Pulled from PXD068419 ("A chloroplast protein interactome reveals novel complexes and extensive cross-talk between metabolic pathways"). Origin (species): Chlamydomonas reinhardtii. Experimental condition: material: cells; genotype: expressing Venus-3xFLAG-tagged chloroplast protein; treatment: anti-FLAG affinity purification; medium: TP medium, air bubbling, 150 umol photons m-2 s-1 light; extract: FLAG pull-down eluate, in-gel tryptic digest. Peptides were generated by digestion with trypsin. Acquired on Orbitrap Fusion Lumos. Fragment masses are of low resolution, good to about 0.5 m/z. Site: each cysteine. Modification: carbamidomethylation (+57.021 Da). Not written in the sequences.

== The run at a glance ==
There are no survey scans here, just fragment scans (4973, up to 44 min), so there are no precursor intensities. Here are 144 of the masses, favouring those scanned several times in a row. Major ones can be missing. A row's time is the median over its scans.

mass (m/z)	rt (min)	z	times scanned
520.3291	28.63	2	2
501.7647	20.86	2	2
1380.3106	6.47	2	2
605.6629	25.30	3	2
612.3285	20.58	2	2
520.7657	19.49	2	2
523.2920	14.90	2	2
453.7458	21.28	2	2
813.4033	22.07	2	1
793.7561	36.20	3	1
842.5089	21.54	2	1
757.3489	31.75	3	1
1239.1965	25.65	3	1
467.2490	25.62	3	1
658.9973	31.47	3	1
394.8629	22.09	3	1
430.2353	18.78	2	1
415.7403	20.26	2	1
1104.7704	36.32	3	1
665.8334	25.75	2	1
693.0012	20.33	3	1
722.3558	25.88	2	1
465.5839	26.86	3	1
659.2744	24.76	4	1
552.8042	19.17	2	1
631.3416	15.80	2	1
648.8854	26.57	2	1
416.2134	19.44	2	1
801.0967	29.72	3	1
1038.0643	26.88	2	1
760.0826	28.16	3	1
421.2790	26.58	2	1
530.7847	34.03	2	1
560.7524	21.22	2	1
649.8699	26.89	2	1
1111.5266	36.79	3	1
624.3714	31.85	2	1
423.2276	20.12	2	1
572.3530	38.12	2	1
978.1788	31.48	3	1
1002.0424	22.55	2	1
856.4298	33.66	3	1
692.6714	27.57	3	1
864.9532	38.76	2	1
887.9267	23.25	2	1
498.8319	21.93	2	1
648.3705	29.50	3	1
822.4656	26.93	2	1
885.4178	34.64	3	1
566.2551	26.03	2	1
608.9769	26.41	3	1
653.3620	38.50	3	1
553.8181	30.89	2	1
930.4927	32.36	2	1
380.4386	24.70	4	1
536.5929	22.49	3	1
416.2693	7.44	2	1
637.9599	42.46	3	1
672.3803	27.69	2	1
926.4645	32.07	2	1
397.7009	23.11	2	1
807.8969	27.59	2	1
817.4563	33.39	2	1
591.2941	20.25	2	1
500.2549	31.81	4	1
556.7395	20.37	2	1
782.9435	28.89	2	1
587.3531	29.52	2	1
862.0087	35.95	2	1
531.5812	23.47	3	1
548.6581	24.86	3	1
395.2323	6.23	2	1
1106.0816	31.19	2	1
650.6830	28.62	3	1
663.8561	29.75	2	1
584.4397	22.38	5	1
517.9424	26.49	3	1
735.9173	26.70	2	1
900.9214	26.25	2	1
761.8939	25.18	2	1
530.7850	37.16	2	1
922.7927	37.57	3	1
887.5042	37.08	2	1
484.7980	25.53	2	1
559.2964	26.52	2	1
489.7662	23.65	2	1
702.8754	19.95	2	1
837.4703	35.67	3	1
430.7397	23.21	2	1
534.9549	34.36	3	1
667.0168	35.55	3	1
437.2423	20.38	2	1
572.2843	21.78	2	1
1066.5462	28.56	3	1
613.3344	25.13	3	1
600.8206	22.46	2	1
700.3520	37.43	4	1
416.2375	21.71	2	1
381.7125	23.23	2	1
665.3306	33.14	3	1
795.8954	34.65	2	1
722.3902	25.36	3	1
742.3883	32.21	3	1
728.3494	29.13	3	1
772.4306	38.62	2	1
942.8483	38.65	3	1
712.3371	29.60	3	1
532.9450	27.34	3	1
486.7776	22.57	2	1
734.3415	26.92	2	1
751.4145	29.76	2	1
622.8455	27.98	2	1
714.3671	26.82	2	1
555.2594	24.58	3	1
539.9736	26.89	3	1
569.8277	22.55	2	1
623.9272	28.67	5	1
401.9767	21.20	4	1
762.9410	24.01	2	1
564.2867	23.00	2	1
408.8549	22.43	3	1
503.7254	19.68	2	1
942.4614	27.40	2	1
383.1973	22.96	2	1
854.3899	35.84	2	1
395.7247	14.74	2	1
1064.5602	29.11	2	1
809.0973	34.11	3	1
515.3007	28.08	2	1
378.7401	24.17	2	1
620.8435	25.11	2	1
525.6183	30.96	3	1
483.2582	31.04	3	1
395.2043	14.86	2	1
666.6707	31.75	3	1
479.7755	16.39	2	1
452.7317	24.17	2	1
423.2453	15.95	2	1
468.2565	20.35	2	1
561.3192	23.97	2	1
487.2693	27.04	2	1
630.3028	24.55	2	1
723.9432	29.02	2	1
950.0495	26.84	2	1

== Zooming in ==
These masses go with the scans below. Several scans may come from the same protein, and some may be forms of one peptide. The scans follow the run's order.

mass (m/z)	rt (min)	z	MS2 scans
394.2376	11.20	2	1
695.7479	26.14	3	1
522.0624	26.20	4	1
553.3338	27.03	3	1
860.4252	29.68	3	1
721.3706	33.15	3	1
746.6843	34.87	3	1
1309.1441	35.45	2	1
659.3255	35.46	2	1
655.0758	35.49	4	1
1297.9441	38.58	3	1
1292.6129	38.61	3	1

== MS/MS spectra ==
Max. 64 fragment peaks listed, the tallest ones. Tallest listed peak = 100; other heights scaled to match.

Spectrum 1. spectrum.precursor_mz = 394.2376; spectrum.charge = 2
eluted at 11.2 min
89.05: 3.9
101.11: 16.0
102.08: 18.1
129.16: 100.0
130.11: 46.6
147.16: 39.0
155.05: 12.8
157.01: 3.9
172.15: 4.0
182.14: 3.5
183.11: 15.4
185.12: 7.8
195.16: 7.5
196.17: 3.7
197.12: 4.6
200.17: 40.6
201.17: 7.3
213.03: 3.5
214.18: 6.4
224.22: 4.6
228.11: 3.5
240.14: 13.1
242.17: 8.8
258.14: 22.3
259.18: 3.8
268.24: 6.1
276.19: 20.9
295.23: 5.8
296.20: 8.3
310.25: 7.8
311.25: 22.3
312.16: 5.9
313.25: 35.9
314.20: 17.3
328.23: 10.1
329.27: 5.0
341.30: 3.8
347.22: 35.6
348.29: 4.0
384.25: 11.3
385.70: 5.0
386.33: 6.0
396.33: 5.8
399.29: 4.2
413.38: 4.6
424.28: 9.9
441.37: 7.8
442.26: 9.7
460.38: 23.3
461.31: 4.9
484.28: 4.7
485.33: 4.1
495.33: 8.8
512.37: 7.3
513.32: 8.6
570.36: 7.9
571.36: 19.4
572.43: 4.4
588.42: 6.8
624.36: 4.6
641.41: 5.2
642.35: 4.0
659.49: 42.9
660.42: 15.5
Labelled peaks: a1 (101.11) | y1-H2O (129.16) | y1 (147.16) | a2 (172.15) | b2-H2O (182.14) | b2-NH3 (183.11) | b2 (200.17) | y2-H2O (258.14) | y2 (276.19) | b3-H2O (310.25) | b3-NH3 (311.25) | b3 (328.23) | y3 (347.22) | b4-NH3 (424.28) | b4 (441.37) | y4-H2O (442.26) | y4 (460.38) | y4 iso1 (461.31) | b5-NH3 (495.33) | b5 (512.37) | y5-H2O (570.36) | y5-NH3 (571.36) | y5-NH3 iso1 (572.43) | y5 (588.42) | b6-NH3 (624.36) | y6 (659.49) | y6 iso1 (660.42)
Sequences that fit:
1. KAQLAEK, 0.99
From: Uncharacterized protein (CHLRE_16g659950v5, A8J8M5)

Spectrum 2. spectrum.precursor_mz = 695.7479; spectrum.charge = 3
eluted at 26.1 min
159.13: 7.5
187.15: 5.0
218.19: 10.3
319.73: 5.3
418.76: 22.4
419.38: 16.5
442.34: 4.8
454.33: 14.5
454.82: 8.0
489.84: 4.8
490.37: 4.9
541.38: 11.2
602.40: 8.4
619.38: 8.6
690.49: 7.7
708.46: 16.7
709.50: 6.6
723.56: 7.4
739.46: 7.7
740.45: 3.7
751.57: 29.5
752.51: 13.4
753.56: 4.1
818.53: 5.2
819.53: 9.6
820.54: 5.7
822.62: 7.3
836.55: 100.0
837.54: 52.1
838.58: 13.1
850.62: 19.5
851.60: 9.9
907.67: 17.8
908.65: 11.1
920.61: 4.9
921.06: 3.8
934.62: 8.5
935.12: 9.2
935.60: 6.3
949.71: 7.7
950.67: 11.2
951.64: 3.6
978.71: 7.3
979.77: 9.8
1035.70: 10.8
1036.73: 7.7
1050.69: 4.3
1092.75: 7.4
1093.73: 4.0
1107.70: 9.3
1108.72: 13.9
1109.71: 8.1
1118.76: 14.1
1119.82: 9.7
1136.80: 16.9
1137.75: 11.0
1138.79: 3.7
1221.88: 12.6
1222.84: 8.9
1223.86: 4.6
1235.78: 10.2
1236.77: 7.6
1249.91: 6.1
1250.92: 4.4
Labelled peaks: a2 (159.13) | b2 (187.15) | y2 (218.19) | b6^2 (319.73) | y7^2 (418.76) | b4 (442.34) | b9^2 (454.33) | b10^2 (489.84) | b5 (541.38) | y5 (602.40) | a7 (723.56) | y6 (739.46) | y6 iso1 (740.45) | b7 (751.57) | b7 iso1 (752.51) | y7-H2O (818.53) | y7-NH3 (819.53) | y7 (836.55) | y7 iso1 (837.54) | b8 (850.62) | b8 iso1 (851.60) | b9 (907.67) | b9 iso1 (908.65) | b18^2 (934.62) | y8 (949.71) | b10 (978.71) | b11 (1035.70) | b11 iso1 (1036.73) | y9 (1050.69) | y10 (1107.70) | b12-H2O (1118.76) | b12-H2O iso1 (1119.82) | b12 (1136.80) | b12 iso1 (1137.75) | y12 (1235.78) | y12 iso1 (1236.77) | b13 (1249.91) | b13 iso1 (1250.92)
Sequences that fit:
1. SVVRVPLVGAGTIPHRVEAK, 0.99
From: Uncharacterized protein (CHLRE_16g659950v5, A8J8M5)

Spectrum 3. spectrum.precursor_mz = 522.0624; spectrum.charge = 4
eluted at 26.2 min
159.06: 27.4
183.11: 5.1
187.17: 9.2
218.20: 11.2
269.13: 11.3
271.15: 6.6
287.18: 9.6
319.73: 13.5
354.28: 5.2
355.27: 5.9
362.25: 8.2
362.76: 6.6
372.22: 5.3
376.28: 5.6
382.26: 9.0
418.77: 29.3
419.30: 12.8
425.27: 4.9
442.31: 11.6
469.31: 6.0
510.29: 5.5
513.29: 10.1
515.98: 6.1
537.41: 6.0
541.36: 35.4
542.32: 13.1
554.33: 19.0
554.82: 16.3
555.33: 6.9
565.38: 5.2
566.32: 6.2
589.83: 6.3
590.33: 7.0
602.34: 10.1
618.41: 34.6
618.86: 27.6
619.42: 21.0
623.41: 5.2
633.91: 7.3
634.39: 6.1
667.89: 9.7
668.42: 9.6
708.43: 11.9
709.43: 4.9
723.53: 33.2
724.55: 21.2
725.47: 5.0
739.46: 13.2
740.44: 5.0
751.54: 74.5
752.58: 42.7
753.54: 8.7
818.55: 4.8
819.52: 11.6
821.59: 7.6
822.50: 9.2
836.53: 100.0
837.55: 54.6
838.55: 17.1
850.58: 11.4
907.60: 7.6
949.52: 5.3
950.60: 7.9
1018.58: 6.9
The same neutral mass as scan 2, in a different charge state and at about the same time. Recurring here: scan 2's b8, b9, y2, y5, y6, y7, y7^2 and y8.
Labelled peaks: a2 (159.06) | b2 (187.17) | y2 (218.20) | b6^2 (319.73) | b7^2 (376.28) | y7^2 (418.77) | b4-NH3 (425.27) | b4 (442.31) | b5 (541.36) | b5 iso1 (542.32) | y10^2 (554.33) | y11^2 (589.83) | y5 (602.34) | y12^2 (618.41) | y13^2 (667.89) | a7 (723.53) | y6 (739.46) | y6 iso1 (740.44) | b7 (751.54) | b7 iso1 (752.58) | y7-H2O (818.55) | y7-NH3 (819.52) | y16^2 (822.50) | y7 (836.53) | y7 iso1 (837.55) | b8 (850.58) | b9 (907.60) | y8 (949.52)
Sequences that fit:
1. SVVRVPLVGAGTIPHRVEAK, 0.99
From: Uncharacterized protein (CHLRE_16g659950v5, A8J8M5)

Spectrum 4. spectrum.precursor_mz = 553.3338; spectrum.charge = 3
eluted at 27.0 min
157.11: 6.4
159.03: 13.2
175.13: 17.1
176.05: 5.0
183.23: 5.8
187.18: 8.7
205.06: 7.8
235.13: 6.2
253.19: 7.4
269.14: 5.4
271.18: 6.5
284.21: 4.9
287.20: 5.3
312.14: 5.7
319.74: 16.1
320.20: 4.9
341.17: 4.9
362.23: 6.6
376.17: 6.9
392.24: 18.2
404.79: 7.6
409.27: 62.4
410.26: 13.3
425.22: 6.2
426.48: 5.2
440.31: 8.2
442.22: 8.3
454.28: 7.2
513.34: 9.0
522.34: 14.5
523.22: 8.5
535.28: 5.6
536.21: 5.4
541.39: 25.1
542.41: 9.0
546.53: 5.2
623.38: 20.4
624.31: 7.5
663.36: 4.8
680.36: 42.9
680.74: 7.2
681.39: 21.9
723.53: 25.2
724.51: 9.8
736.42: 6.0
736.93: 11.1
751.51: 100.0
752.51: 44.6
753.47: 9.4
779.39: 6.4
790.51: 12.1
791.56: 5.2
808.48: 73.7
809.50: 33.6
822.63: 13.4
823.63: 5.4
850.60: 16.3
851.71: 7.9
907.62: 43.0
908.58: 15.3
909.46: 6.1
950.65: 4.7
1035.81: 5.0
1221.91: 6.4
Relative to scan 3, the neutral mass is about 427.24 Da lighter. The peaks in common include scan 3's b2, b4, b5, b6^2 and b8. Shifted by that mass, divided by the ion's charge: scan 3's y5 to 175.13 (y1 here), y7 to 409.27 (y3 here), y8 to 522.34 (y4 here), y12^2 to 404.79 (y8^2 here).
Labelled peaks: y1 (175.13) | b2 (187.18) | b5^2 (271.18) | b6^2 (319.74) | y3-NH3 (392.24) | y8^2 (404.79) | y3 (409.27) | y3 iso1 (410.26) | b4 (442.22) | a5 (513.34) | y4 (522.34) | b5 (541.39) | b5 iso1 (542.41) | y5 (623.38) | y5 iso1 (624.31) | y6-NH3 (663.36) | y6 (680.36) | a7 (723.53) | y14^2 (736.93) | b7 or y7 (751.51) | y8-H2O (790.51) | y8-H2O iso1 (791.56) | y8 (808.48) | y8 iso1 (809.50) | a8 (822.63) | b8 (850.60) | b8 iso1 (851.71) | b9 or y9 (907.62) | b11 (1035.81)
Sequences that fit:
1. SVVRVPLVGAGTIPHR, 0.99
From: Uncharacterized protein (CHLRE_16g659950v5, A8J8M5)

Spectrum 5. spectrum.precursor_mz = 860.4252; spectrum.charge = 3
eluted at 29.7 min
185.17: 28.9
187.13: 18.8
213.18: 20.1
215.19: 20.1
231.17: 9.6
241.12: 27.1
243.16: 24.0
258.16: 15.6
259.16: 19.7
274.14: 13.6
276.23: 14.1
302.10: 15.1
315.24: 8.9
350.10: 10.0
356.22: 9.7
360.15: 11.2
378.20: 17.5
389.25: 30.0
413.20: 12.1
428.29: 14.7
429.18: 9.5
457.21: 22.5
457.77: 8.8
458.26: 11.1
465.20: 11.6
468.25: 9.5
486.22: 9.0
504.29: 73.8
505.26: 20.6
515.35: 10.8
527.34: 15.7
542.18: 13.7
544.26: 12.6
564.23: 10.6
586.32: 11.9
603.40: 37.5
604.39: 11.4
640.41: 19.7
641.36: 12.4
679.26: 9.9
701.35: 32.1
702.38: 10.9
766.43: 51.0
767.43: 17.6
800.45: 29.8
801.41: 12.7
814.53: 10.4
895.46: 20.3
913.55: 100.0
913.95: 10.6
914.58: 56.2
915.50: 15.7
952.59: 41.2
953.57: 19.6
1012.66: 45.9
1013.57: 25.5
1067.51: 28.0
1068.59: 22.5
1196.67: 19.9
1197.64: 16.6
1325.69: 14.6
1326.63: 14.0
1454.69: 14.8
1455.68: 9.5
Labelled peaks: a2 (185.17) | b2 (213.18) | y2-H2O (258.16) | y2-NH3 (259.16) | y2 (276.23) | y3 (389.25) | b9^2 (457.21) | y4 (504.29) | y4 iso1 (505.26) | b5 (527.34) | y5-NH3 (586.32) | y5 (603.40) | y5 iso1 (604.39) | b6 (640.41) | y6 (766.43) | y6 iso1 (767.43) | b15^2 (814.53) | y7 (895.46) | b9 (913.55) | y8 (952.59) | y8 iso1 (953.57) | b10 (1012.66) | b10 iso1 (1013.57) | y9 (1067.51) | y9 iso1 (1068.59) | y10 (1196.67) | y10 iso1 (1197.64) | y11 (1325.69) | y11 iso1 (1326.63) | y12 (1454.69) | y12 iso1 (1455.68)
Sequences that fit:
1. VIKGELSADVLEEEDGEYVDLEK, 0.99
From: Uncharacterized protein (CHLRE_16g659950v5, A8J8M5)

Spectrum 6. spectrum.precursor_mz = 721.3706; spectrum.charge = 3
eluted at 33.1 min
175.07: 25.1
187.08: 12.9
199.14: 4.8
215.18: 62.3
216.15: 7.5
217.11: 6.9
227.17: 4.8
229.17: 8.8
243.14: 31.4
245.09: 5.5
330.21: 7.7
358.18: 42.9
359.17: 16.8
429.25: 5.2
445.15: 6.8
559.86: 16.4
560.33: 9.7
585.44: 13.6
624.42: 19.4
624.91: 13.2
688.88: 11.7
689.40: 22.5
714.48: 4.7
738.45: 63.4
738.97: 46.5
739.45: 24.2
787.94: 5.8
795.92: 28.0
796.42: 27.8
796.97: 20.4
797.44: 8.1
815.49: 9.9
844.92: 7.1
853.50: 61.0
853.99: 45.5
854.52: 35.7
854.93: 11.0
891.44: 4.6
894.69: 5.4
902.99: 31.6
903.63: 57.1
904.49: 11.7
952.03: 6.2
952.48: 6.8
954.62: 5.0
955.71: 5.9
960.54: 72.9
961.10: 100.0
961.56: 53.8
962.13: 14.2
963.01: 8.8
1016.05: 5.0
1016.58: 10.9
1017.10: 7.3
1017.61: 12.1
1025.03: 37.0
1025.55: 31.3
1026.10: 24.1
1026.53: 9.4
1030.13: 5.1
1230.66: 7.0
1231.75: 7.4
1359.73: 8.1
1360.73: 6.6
Labelled peaks: y1 (175.07) | a2 (215.18) | b4^2 (229.17) | b2 (243.14) | a3 (330.21) | b3 (358.18) | a4 (429.25) | y9^2 (559.86) | y5 (585.44) | y10^2 (624.42) | y11^2 (688.88) | y6 (714.48) | y12^2 (738.45) | y13^2 (795.92) | y7 (815.49) | y14^2 (853.50) | y8-NH3 (954.62) | y16^2 (960.54) | y17-H2O^2 (1016.05) | y17^2 (1025.03) | y10-NH3 (1230.66) | y11-NH3 (1359.73) | y11-NH3 iso1 (1360.73)
Sequences that fit:
1. LEDVDDVEEFRTELLALR, 0.99
From: Uncharacterized protein (CHLRE_16g659950v5, A8J8M5)

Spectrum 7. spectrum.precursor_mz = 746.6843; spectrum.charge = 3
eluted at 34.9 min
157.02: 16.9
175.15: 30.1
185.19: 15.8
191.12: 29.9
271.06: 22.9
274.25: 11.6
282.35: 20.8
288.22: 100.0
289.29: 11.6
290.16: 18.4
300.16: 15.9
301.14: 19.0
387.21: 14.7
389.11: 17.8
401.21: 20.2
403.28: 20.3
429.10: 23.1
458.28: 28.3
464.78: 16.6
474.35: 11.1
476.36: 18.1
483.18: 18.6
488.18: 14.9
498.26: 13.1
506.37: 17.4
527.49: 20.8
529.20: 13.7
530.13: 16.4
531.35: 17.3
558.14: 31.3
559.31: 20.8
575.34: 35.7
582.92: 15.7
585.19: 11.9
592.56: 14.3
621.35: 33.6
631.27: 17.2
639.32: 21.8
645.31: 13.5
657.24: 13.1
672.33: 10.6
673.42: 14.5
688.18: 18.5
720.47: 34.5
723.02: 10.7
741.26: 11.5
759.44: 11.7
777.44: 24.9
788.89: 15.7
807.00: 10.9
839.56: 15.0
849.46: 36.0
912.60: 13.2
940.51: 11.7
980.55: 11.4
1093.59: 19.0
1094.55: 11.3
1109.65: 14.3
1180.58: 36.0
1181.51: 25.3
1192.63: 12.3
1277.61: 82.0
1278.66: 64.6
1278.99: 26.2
Labelled peaks: y1 (175.15) | a2 (191.12) | y2 (288.22) | b3 (290.16) | y3 (403.28) | y4 (474.35) | b5 (476.36) | b11^2 (530.13) | b6 (575.34) | y5 (621.35) | y11^2 (639.32) | y6 (720.47) | b8 (777.44) | y7 (849.46) | y9 (1093.59) | y9 iso1 (1094.55) | y10 (1180.58) | y10 iso1 (1181.51) | y11 (1277.61) | y11 iso1 (1278.66)
Sequences that fit:
1. SMAADVMAALPSDEEVFADLR, 0.99
From: Uncharacterized protein (CHLRE_16g659950v5, A8J8M5)

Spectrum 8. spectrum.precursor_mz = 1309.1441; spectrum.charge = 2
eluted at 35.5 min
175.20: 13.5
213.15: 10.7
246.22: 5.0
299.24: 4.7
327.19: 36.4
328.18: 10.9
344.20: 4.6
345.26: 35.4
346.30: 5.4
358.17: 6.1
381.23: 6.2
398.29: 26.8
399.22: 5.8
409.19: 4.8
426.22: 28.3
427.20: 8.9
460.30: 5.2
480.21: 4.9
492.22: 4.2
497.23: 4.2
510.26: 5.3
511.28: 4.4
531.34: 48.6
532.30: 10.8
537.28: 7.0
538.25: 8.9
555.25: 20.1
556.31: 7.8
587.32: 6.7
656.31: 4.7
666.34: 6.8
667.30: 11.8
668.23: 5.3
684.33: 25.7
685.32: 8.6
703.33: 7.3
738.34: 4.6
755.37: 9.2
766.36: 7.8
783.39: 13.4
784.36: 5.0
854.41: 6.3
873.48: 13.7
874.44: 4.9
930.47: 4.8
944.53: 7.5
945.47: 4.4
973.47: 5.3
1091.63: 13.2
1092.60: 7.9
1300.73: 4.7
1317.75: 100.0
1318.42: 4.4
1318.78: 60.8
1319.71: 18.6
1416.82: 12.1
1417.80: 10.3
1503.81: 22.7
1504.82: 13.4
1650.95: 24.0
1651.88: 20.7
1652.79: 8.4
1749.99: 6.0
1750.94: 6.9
Labelled peaks: y1 (175.20) | y2 (246.22) | y3-H2O (327.19) | y3 (345.26) | y4 (460.30) | b5 (511.28) | y5 (531.34) | y5 iso1 (532.30) | y7 (703.33) | y9 (873.48) | y9 iso1 (874.44) | y10 (944.53) | y10 iso1 (945.47) | y11 (1091.63) | y11 iso1 (1092.60) | y13 (1317.75) | y14 (1416.82) | y14 iso1 (1417.80) | y15 (1503.81) | y15 iso1 (1504.82) | y16 (1650.95) | y16 iso1 (1651.88) | y17 (1749.99) | y17 iso1 (1750.94)
Sequences that fit:
1. AIPDNVEEVFSVPEFAGLGDADVAR, 0.99
From: Uncharacterized protein (CHLRE_16g659950v5, A8J8M5)

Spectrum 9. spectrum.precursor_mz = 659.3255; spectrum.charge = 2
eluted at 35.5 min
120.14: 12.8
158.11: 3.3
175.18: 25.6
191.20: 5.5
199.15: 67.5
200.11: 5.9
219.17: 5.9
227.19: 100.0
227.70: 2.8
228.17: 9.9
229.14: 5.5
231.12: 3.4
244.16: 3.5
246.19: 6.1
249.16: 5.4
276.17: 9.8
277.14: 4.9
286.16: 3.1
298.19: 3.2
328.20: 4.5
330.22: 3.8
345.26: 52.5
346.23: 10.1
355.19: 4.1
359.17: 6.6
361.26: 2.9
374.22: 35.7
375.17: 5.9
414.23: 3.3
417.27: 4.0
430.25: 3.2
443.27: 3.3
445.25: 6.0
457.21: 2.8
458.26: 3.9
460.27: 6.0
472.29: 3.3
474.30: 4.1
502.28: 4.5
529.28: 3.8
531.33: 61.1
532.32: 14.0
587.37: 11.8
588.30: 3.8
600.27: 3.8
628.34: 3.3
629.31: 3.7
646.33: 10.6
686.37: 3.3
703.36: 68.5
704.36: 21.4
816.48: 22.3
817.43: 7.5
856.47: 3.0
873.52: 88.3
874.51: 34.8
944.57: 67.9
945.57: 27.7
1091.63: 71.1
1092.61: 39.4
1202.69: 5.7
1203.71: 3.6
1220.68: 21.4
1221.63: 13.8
Relative to scan 8, this peptide measures about 1299.64 Da lighter. Recurring here: that scan's y2, y3, y4, y5, y7, y9, y10 and y11.
Labelled peaks: imm F (120.14) | y1-NH3 (158.11) | y1 (175.18) | a2 (199.15) | b2 (227.19) | y2 (246.19) | y3-NH3 (328.20) | y3 (345.26) | b3 (374.22) | b3 iso1 (375.17) | a4 (417.27) | y4-NH3 (443.27) | b4 (445.25) | y4 (460.27) | a5 (474.30) | b5 (502.28) | y5 (531.33) | y5 iso1 (532.32) | a6 (587.37) | y6-H2O (628.34) | y6-NH3 (629.31) | y6 (646.33) | y7-NH3 (686.37) | y7 (703.36) | y7 iso1 (704.36) | y8 (816.48) | y8 iso1 (817.43) | y9-NH3 (856.47) | y9 (873.52) | y9 iso1 (874.51) | y10 (944.57) | y10 iso1 (945.57) | y11 (1091.63) | y11 iso1 (1092.61) | y12-H2O (1202.69) | y12 (1220.68) | y12 iso1 (1221.63)
Sequences that fit:
1. PEFAGLGDADVAR, 0.99
From: Uncharacterized protein (CHLRE_16g659950v5, A8J8M5)

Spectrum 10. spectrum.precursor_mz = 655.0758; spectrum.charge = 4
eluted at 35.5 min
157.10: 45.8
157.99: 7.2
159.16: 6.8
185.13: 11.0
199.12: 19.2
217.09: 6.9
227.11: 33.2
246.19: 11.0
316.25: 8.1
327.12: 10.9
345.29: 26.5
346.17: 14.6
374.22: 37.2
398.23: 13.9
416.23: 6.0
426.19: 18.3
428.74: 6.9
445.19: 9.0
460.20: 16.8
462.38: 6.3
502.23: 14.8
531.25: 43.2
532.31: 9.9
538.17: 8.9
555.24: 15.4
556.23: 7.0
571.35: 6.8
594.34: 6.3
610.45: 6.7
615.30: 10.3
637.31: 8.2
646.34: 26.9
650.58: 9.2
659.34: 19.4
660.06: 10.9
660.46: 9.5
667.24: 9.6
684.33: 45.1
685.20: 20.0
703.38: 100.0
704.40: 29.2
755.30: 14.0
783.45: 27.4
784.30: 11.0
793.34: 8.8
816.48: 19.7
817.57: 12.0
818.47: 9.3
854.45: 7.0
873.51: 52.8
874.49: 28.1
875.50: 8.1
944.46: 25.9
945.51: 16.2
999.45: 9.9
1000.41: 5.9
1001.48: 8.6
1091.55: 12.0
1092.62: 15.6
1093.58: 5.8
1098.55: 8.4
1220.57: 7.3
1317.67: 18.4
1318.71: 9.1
The same neutral mass as scan 8, in a different charge state and at about the same time. The peaks in common include that scan's y3, y4, y5, y7, y9, y10, y11 and y13.
Labelled peaks: y1-H2O or a2 (157.10) | b2 (185.13) | y2 (246.19) | y3 (345.29) | y4 (460.20) | y5 (531.25) | y5 iso1 (532.31) | b6 (610.45) | y6 (646.34) | y13^2 (659.34) | y7 (703.38) | y7 iso1 (704.40) | y8 (816.48) | y8 iso1 (817.57) | y9 (873.51) | y9 iso1 (874.49) | y10 (944.46) | y10 iso1 (945.51) | y11 (1091.55) | y12 (1220.57) | y13 (1317.67) | y13 iso1 (1318.71)
Sequences that fit:
1. AIPDNVEEVFSVPEFAGLGDADVAR, 0.99
From: Uncharacterized protein (CHLRE_16g659950v5, A8J8M5)

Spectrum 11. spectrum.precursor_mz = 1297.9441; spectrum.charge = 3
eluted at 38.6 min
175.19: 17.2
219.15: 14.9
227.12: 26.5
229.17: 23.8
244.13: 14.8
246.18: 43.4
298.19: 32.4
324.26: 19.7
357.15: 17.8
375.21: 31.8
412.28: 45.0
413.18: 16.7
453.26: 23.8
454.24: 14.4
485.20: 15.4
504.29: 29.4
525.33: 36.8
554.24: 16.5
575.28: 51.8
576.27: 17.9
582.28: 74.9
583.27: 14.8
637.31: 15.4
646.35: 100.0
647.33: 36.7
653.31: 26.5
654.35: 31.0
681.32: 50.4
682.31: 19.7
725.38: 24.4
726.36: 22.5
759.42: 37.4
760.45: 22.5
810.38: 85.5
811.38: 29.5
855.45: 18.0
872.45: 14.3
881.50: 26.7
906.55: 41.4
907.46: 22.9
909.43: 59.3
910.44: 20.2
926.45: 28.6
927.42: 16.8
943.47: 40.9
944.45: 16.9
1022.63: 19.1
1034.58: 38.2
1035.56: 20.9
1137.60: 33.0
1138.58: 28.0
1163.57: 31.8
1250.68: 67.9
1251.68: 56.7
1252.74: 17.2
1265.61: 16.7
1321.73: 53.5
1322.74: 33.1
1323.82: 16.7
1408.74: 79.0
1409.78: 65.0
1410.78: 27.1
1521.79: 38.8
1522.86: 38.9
Labelled peaks: y1 (175.19) | b2 (219.15) | y2-NH3 (229.17) | y2 (246.18) | b3-H2O (298.19) | y3-H2O (357.15) | y3 (375.21) | y4 (504.29) | y5 (575.28) | y5 iso1 (576.27) | y6 (646.35) | y6 iso1 (647.33) | b7-H2O (725.38) | y7 (759.42) | y7 iso1 (760.45) | b8-NH3 (855.45) | b8 (872.45) | y8 (906.55) | y8 iso1 (907.46) | b17^2 or b9-NH3 (926.45) | b9 (943.47) | b9 iso1 (944.45) | y9 (1034.58) | y9 iso1 (1035.56) | b11 (1137.60) | b11 iso1 (1138.58) | y10 (1163.57) | y11 (1250.68) | y11 iso1 (1251.68) | y12 (1321.73) | y12 iso1 (1322.74) | y13 (1408.74) | y13 iso1 (1409.78) | y14 (1521.79) | y14 iso1 (1522.86)
Sequences that fit:
1. AM(+15.99)PEANLEAPPEEEVEVLDQYLSASEQFIAAEEAR, 0.99
From: Uncharacterized protein (CHLRE_16g659950v5, A8J8M5)

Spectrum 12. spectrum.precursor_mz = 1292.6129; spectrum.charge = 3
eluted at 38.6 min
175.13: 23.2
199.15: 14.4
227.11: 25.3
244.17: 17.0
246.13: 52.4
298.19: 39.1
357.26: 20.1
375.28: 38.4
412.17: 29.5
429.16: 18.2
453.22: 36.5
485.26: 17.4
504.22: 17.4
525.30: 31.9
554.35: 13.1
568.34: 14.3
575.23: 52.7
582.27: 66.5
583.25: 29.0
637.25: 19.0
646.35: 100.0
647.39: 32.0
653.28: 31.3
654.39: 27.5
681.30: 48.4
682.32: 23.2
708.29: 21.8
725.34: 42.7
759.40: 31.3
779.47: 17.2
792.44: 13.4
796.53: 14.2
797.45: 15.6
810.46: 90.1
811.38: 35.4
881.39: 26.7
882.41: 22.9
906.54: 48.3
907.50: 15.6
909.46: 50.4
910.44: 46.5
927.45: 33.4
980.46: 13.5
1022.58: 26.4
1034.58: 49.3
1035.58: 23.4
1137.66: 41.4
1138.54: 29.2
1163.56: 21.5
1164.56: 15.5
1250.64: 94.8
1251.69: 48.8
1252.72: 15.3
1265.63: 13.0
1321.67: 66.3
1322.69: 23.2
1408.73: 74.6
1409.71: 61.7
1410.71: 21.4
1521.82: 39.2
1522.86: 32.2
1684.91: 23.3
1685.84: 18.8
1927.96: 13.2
Against scan 11, this peptide measures about 15.99 Da lighter. Shared peaks include scan 11's y6, y7, y8, y9, y10, y12, y13 and y14. Moved by the same mass: scan 11's b9 to 927.45.
Labelled peaks: y1 (175.13) | y2 (246.13) | y3-H2O (357.26) | y3 (375.28) | b4 (429.16) | y4 (504.22) | y5 (575.23) | y10^2 (582.27) | y6 (646.35) | y6 iso1 (647.39) | y7 (759.40) | y8 (906.54) | y8 iso1 (907.50) | b9-H2O or b17-H2O^2 (909.46) | b9 (927.45) | y9 (1034.58) | y9 iso1 (1035.58) | y10 (1163.56) | y10 iso1 (1164.56) | y11 or b12 (1250.64) | y12 (1321.67) | y12 iso1 (1322.69) | y13 (1408.73) | y13 iso1 (1409.71) | y14 (1521.82) | y14 iso1 (1522.86) | y15 (1684.91) | y15 iso1 (1685.84) | y17 (1927.96)
Sequences that fit:
1. AMPEANLEAPPEEEVEVLDQYLSASEQFIAAEEAR, 0.99
From: Uncharacterized protein (CHLRE_16g659950v5, A8J8M5)

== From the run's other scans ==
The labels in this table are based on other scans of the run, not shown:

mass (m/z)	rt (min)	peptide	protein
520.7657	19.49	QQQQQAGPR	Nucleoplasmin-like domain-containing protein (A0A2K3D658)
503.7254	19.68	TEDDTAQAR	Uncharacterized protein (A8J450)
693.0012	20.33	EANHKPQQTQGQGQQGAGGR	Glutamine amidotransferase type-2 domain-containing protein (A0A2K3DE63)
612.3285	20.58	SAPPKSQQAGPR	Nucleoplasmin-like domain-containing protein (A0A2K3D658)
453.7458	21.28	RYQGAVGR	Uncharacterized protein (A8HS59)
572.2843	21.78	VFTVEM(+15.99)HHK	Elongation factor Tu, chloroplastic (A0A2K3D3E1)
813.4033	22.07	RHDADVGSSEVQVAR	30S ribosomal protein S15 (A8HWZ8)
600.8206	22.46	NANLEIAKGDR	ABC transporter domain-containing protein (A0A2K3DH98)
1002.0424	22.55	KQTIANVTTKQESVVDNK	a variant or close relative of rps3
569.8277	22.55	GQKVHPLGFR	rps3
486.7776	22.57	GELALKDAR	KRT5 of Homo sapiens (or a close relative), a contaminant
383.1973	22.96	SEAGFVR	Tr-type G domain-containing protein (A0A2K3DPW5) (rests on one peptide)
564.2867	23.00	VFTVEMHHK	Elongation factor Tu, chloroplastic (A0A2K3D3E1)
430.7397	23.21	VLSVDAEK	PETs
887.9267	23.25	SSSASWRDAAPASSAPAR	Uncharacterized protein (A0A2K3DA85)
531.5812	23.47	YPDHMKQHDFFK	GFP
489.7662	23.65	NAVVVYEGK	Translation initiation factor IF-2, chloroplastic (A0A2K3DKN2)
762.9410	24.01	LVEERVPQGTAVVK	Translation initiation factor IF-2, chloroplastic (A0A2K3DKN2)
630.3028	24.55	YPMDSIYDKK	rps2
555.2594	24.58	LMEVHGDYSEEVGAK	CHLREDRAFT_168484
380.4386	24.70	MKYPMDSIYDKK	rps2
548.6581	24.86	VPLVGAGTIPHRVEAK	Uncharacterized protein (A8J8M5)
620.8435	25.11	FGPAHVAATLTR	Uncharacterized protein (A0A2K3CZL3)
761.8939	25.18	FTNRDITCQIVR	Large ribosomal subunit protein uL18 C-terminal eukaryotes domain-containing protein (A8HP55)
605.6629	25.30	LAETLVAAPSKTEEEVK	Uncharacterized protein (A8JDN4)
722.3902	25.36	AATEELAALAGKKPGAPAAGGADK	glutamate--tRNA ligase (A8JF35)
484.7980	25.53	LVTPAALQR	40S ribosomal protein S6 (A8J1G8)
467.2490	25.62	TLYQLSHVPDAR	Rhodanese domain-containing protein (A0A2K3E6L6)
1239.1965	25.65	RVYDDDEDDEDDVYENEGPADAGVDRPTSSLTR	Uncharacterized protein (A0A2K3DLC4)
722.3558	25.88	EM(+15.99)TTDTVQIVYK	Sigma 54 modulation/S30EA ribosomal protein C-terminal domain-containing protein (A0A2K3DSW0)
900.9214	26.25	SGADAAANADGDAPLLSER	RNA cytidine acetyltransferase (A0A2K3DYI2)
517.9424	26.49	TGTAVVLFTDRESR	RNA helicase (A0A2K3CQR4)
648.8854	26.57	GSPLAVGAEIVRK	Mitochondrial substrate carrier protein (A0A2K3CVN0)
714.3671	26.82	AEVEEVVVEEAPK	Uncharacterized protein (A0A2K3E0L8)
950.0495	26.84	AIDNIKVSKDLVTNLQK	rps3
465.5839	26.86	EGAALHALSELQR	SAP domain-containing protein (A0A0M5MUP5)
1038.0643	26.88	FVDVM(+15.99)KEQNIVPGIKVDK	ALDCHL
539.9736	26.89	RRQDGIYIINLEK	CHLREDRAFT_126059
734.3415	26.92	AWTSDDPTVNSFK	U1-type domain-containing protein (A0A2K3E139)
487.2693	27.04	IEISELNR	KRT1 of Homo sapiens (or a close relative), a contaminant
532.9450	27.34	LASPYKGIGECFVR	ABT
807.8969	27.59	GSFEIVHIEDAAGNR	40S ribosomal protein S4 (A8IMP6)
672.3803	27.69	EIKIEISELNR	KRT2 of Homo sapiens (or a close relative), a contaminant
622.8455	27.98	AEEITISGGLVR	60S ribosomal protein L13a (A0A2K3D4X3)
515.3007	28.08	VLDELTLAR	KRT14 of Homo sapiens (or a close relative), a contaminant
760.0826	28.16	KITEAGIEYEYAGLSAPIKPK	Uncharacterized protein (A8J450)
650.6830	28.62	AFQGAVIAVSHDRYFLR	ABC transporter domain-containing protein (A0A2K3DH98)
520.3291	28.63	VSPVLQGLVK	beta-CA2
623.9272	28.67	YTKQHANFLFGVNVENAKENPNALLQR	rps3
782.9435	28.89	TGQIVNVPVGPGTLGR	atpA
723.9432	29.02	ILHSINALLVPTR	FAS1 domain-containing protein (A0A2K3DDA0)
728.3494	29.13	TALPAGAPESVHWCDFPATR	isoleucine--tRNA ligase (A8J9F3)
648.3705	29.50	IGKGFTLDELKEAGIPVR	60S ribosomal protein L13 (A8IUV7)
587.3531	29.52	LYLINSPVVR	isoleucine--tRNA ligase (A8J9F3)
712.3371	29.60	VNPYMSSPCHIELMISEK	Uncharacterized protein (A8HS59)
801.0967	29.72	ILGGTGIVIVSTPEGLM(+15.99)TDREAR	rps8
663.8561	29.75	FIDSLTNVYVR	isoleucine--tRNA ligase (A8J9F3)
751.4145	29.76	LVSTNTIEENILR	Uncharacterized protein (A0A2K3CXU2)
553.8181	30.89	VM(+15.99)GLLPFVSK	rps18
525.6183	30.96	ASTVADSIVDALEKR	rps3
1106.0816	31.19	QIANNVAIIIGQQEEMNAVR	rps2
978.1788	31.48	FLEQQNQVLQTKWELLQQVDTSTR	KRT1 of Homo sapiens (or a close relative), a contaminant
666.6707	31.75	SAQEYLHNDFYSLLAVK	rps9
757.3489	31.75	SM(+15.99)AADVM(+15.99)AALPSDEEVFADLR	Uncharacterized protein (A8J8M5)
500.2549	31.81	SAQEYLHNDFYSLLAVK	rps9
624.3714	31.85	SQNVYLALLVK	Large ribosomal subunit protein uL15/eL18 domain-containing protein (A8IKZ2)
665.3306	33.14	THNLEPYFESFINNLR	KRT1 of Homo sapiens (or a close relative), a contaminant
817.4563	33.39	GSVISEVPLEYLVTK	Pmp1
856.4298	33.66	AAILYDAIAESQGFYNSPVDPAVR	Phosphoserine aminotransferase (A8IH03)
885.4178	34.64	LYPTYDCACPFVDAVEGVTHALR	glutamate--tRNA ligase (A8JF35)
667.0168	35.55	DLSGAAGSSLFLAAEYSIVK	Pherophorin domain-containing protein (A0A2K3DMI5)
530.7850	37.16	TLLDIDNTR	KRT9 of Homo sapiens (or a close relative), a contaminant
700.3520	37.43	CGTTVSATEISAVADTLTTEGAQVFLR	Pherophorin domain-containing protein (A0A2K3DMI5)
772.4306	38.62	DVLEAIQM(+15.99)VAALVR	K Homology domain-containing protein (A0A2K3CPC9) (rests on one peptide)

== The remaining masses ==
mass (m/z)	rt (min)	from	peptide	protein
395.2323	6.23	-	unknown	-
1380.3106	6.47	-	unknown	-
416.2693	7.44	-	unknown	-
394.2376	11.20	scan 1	KAQLAEK	Uncharacterized protein (A8J8M5)
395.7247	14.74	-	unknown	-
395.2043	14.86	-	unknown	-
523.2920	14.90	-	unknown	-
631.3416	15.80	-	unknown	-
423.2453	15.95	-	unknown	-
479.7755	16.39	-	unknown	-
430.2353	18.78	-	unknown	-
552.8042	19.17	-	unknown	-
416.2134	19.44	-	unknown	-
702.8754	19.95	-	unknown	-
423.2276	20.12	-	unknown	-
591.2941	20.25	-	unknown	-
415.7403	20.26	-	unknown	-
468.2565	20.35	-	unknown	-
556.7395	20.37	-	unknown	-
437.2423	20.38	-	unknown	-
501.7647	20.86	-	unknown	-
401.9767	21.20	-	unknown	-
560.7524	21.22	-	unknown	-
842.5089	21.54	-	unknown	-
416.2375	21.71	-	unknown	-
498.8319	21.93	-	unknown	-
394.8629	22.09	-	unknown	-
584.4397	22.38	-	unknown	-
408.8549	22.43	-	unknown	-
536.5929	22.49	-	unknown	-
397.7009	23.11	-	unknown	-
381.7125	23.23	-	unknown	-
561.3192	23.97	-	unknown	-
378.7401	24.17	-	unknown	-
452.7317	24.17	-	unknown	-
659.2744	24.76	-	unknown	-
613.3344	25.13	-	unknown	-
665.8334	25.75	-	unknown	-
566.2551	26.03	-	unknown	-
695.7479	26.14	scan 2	SVVRVPLVGAGTIPHRVEAK	Uncharacterized protein (A8J8M5)
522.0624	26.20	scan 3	SVVRVPLVGAGTIPHRVEAK	Uncharacterized protein (A8J8M5)
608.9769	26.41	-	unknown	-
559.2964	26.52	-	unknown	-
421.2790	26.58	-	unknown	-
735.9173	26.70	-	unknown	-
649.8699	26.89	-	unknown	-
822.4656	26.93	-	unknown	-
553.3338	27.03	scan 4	SVVRVPLVGAGTIPHR	Uncharacterized protein (A8J8M5)
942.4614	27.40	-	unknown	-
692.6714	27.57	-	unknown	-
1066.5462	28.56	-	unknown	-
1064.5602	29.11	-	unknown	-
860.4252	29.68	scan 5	VIKGELSADVLEEEDGEYVDLEK	Uncharacterized protein (A8J8M5)
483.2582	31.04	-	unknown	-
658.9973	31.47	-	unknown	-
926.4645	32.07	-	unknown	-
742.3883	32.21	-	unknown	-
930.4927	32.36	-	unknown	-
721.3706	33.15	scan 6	LEDVDDVEEFRTELLALR	Uncharacterized protein (A8J8M5)
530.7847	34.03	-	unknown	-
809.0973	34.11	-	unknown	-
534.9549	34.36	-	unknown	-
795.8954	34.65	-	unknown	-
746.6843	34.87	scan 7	SMAADVMAALPSDEEVFADLR	Uncharacterized protein (A8J8M5)
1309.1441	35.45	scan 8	AIPDNVEEVFSVPEFAGLGDADVAR	Uncharacterized protein (A8J8M5)
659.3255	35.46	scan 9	PEFAGLGDADVAR	Uncharacterized protein (A8J8M5)
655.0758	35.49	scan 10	AIPDNVEEVFSVPEFAGLGDADVAR	Uncharacterized protein (A8J8M5)
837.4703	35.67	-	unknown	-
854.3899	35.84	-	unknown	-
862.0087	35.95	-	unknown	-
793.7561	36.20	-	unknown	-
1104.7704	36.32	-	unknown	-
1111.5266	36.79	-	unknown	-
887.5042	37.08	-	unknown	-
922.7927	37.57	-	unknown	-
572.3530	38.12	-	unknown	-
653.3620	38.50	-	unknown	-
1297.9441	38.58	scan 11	AM(+15.99)PEANLEAPPEEEVEVLDQYLSASEQFIAAEEAR	Uncharacterized protein (A8J8M5)
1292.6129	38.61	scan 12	AMPEANLEAPPEEEVEVLDQYLSASEQFIAAEEAR	Uncharacterized protein (A8J8M5)
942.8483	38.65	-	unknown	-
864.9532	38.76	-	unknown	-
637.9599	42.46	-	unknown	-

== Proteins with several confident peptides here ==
- Scans 1, 2, 3, 4, 5, 6, 7, 8, 9, 10, 11 and 12: 9 peptides of Uncharacterized protein (CHLRE_16g659950v5, A8J8M5). These scans cover residues 229-249, 279-303, 408-490 and 572-591 of its 673 residues.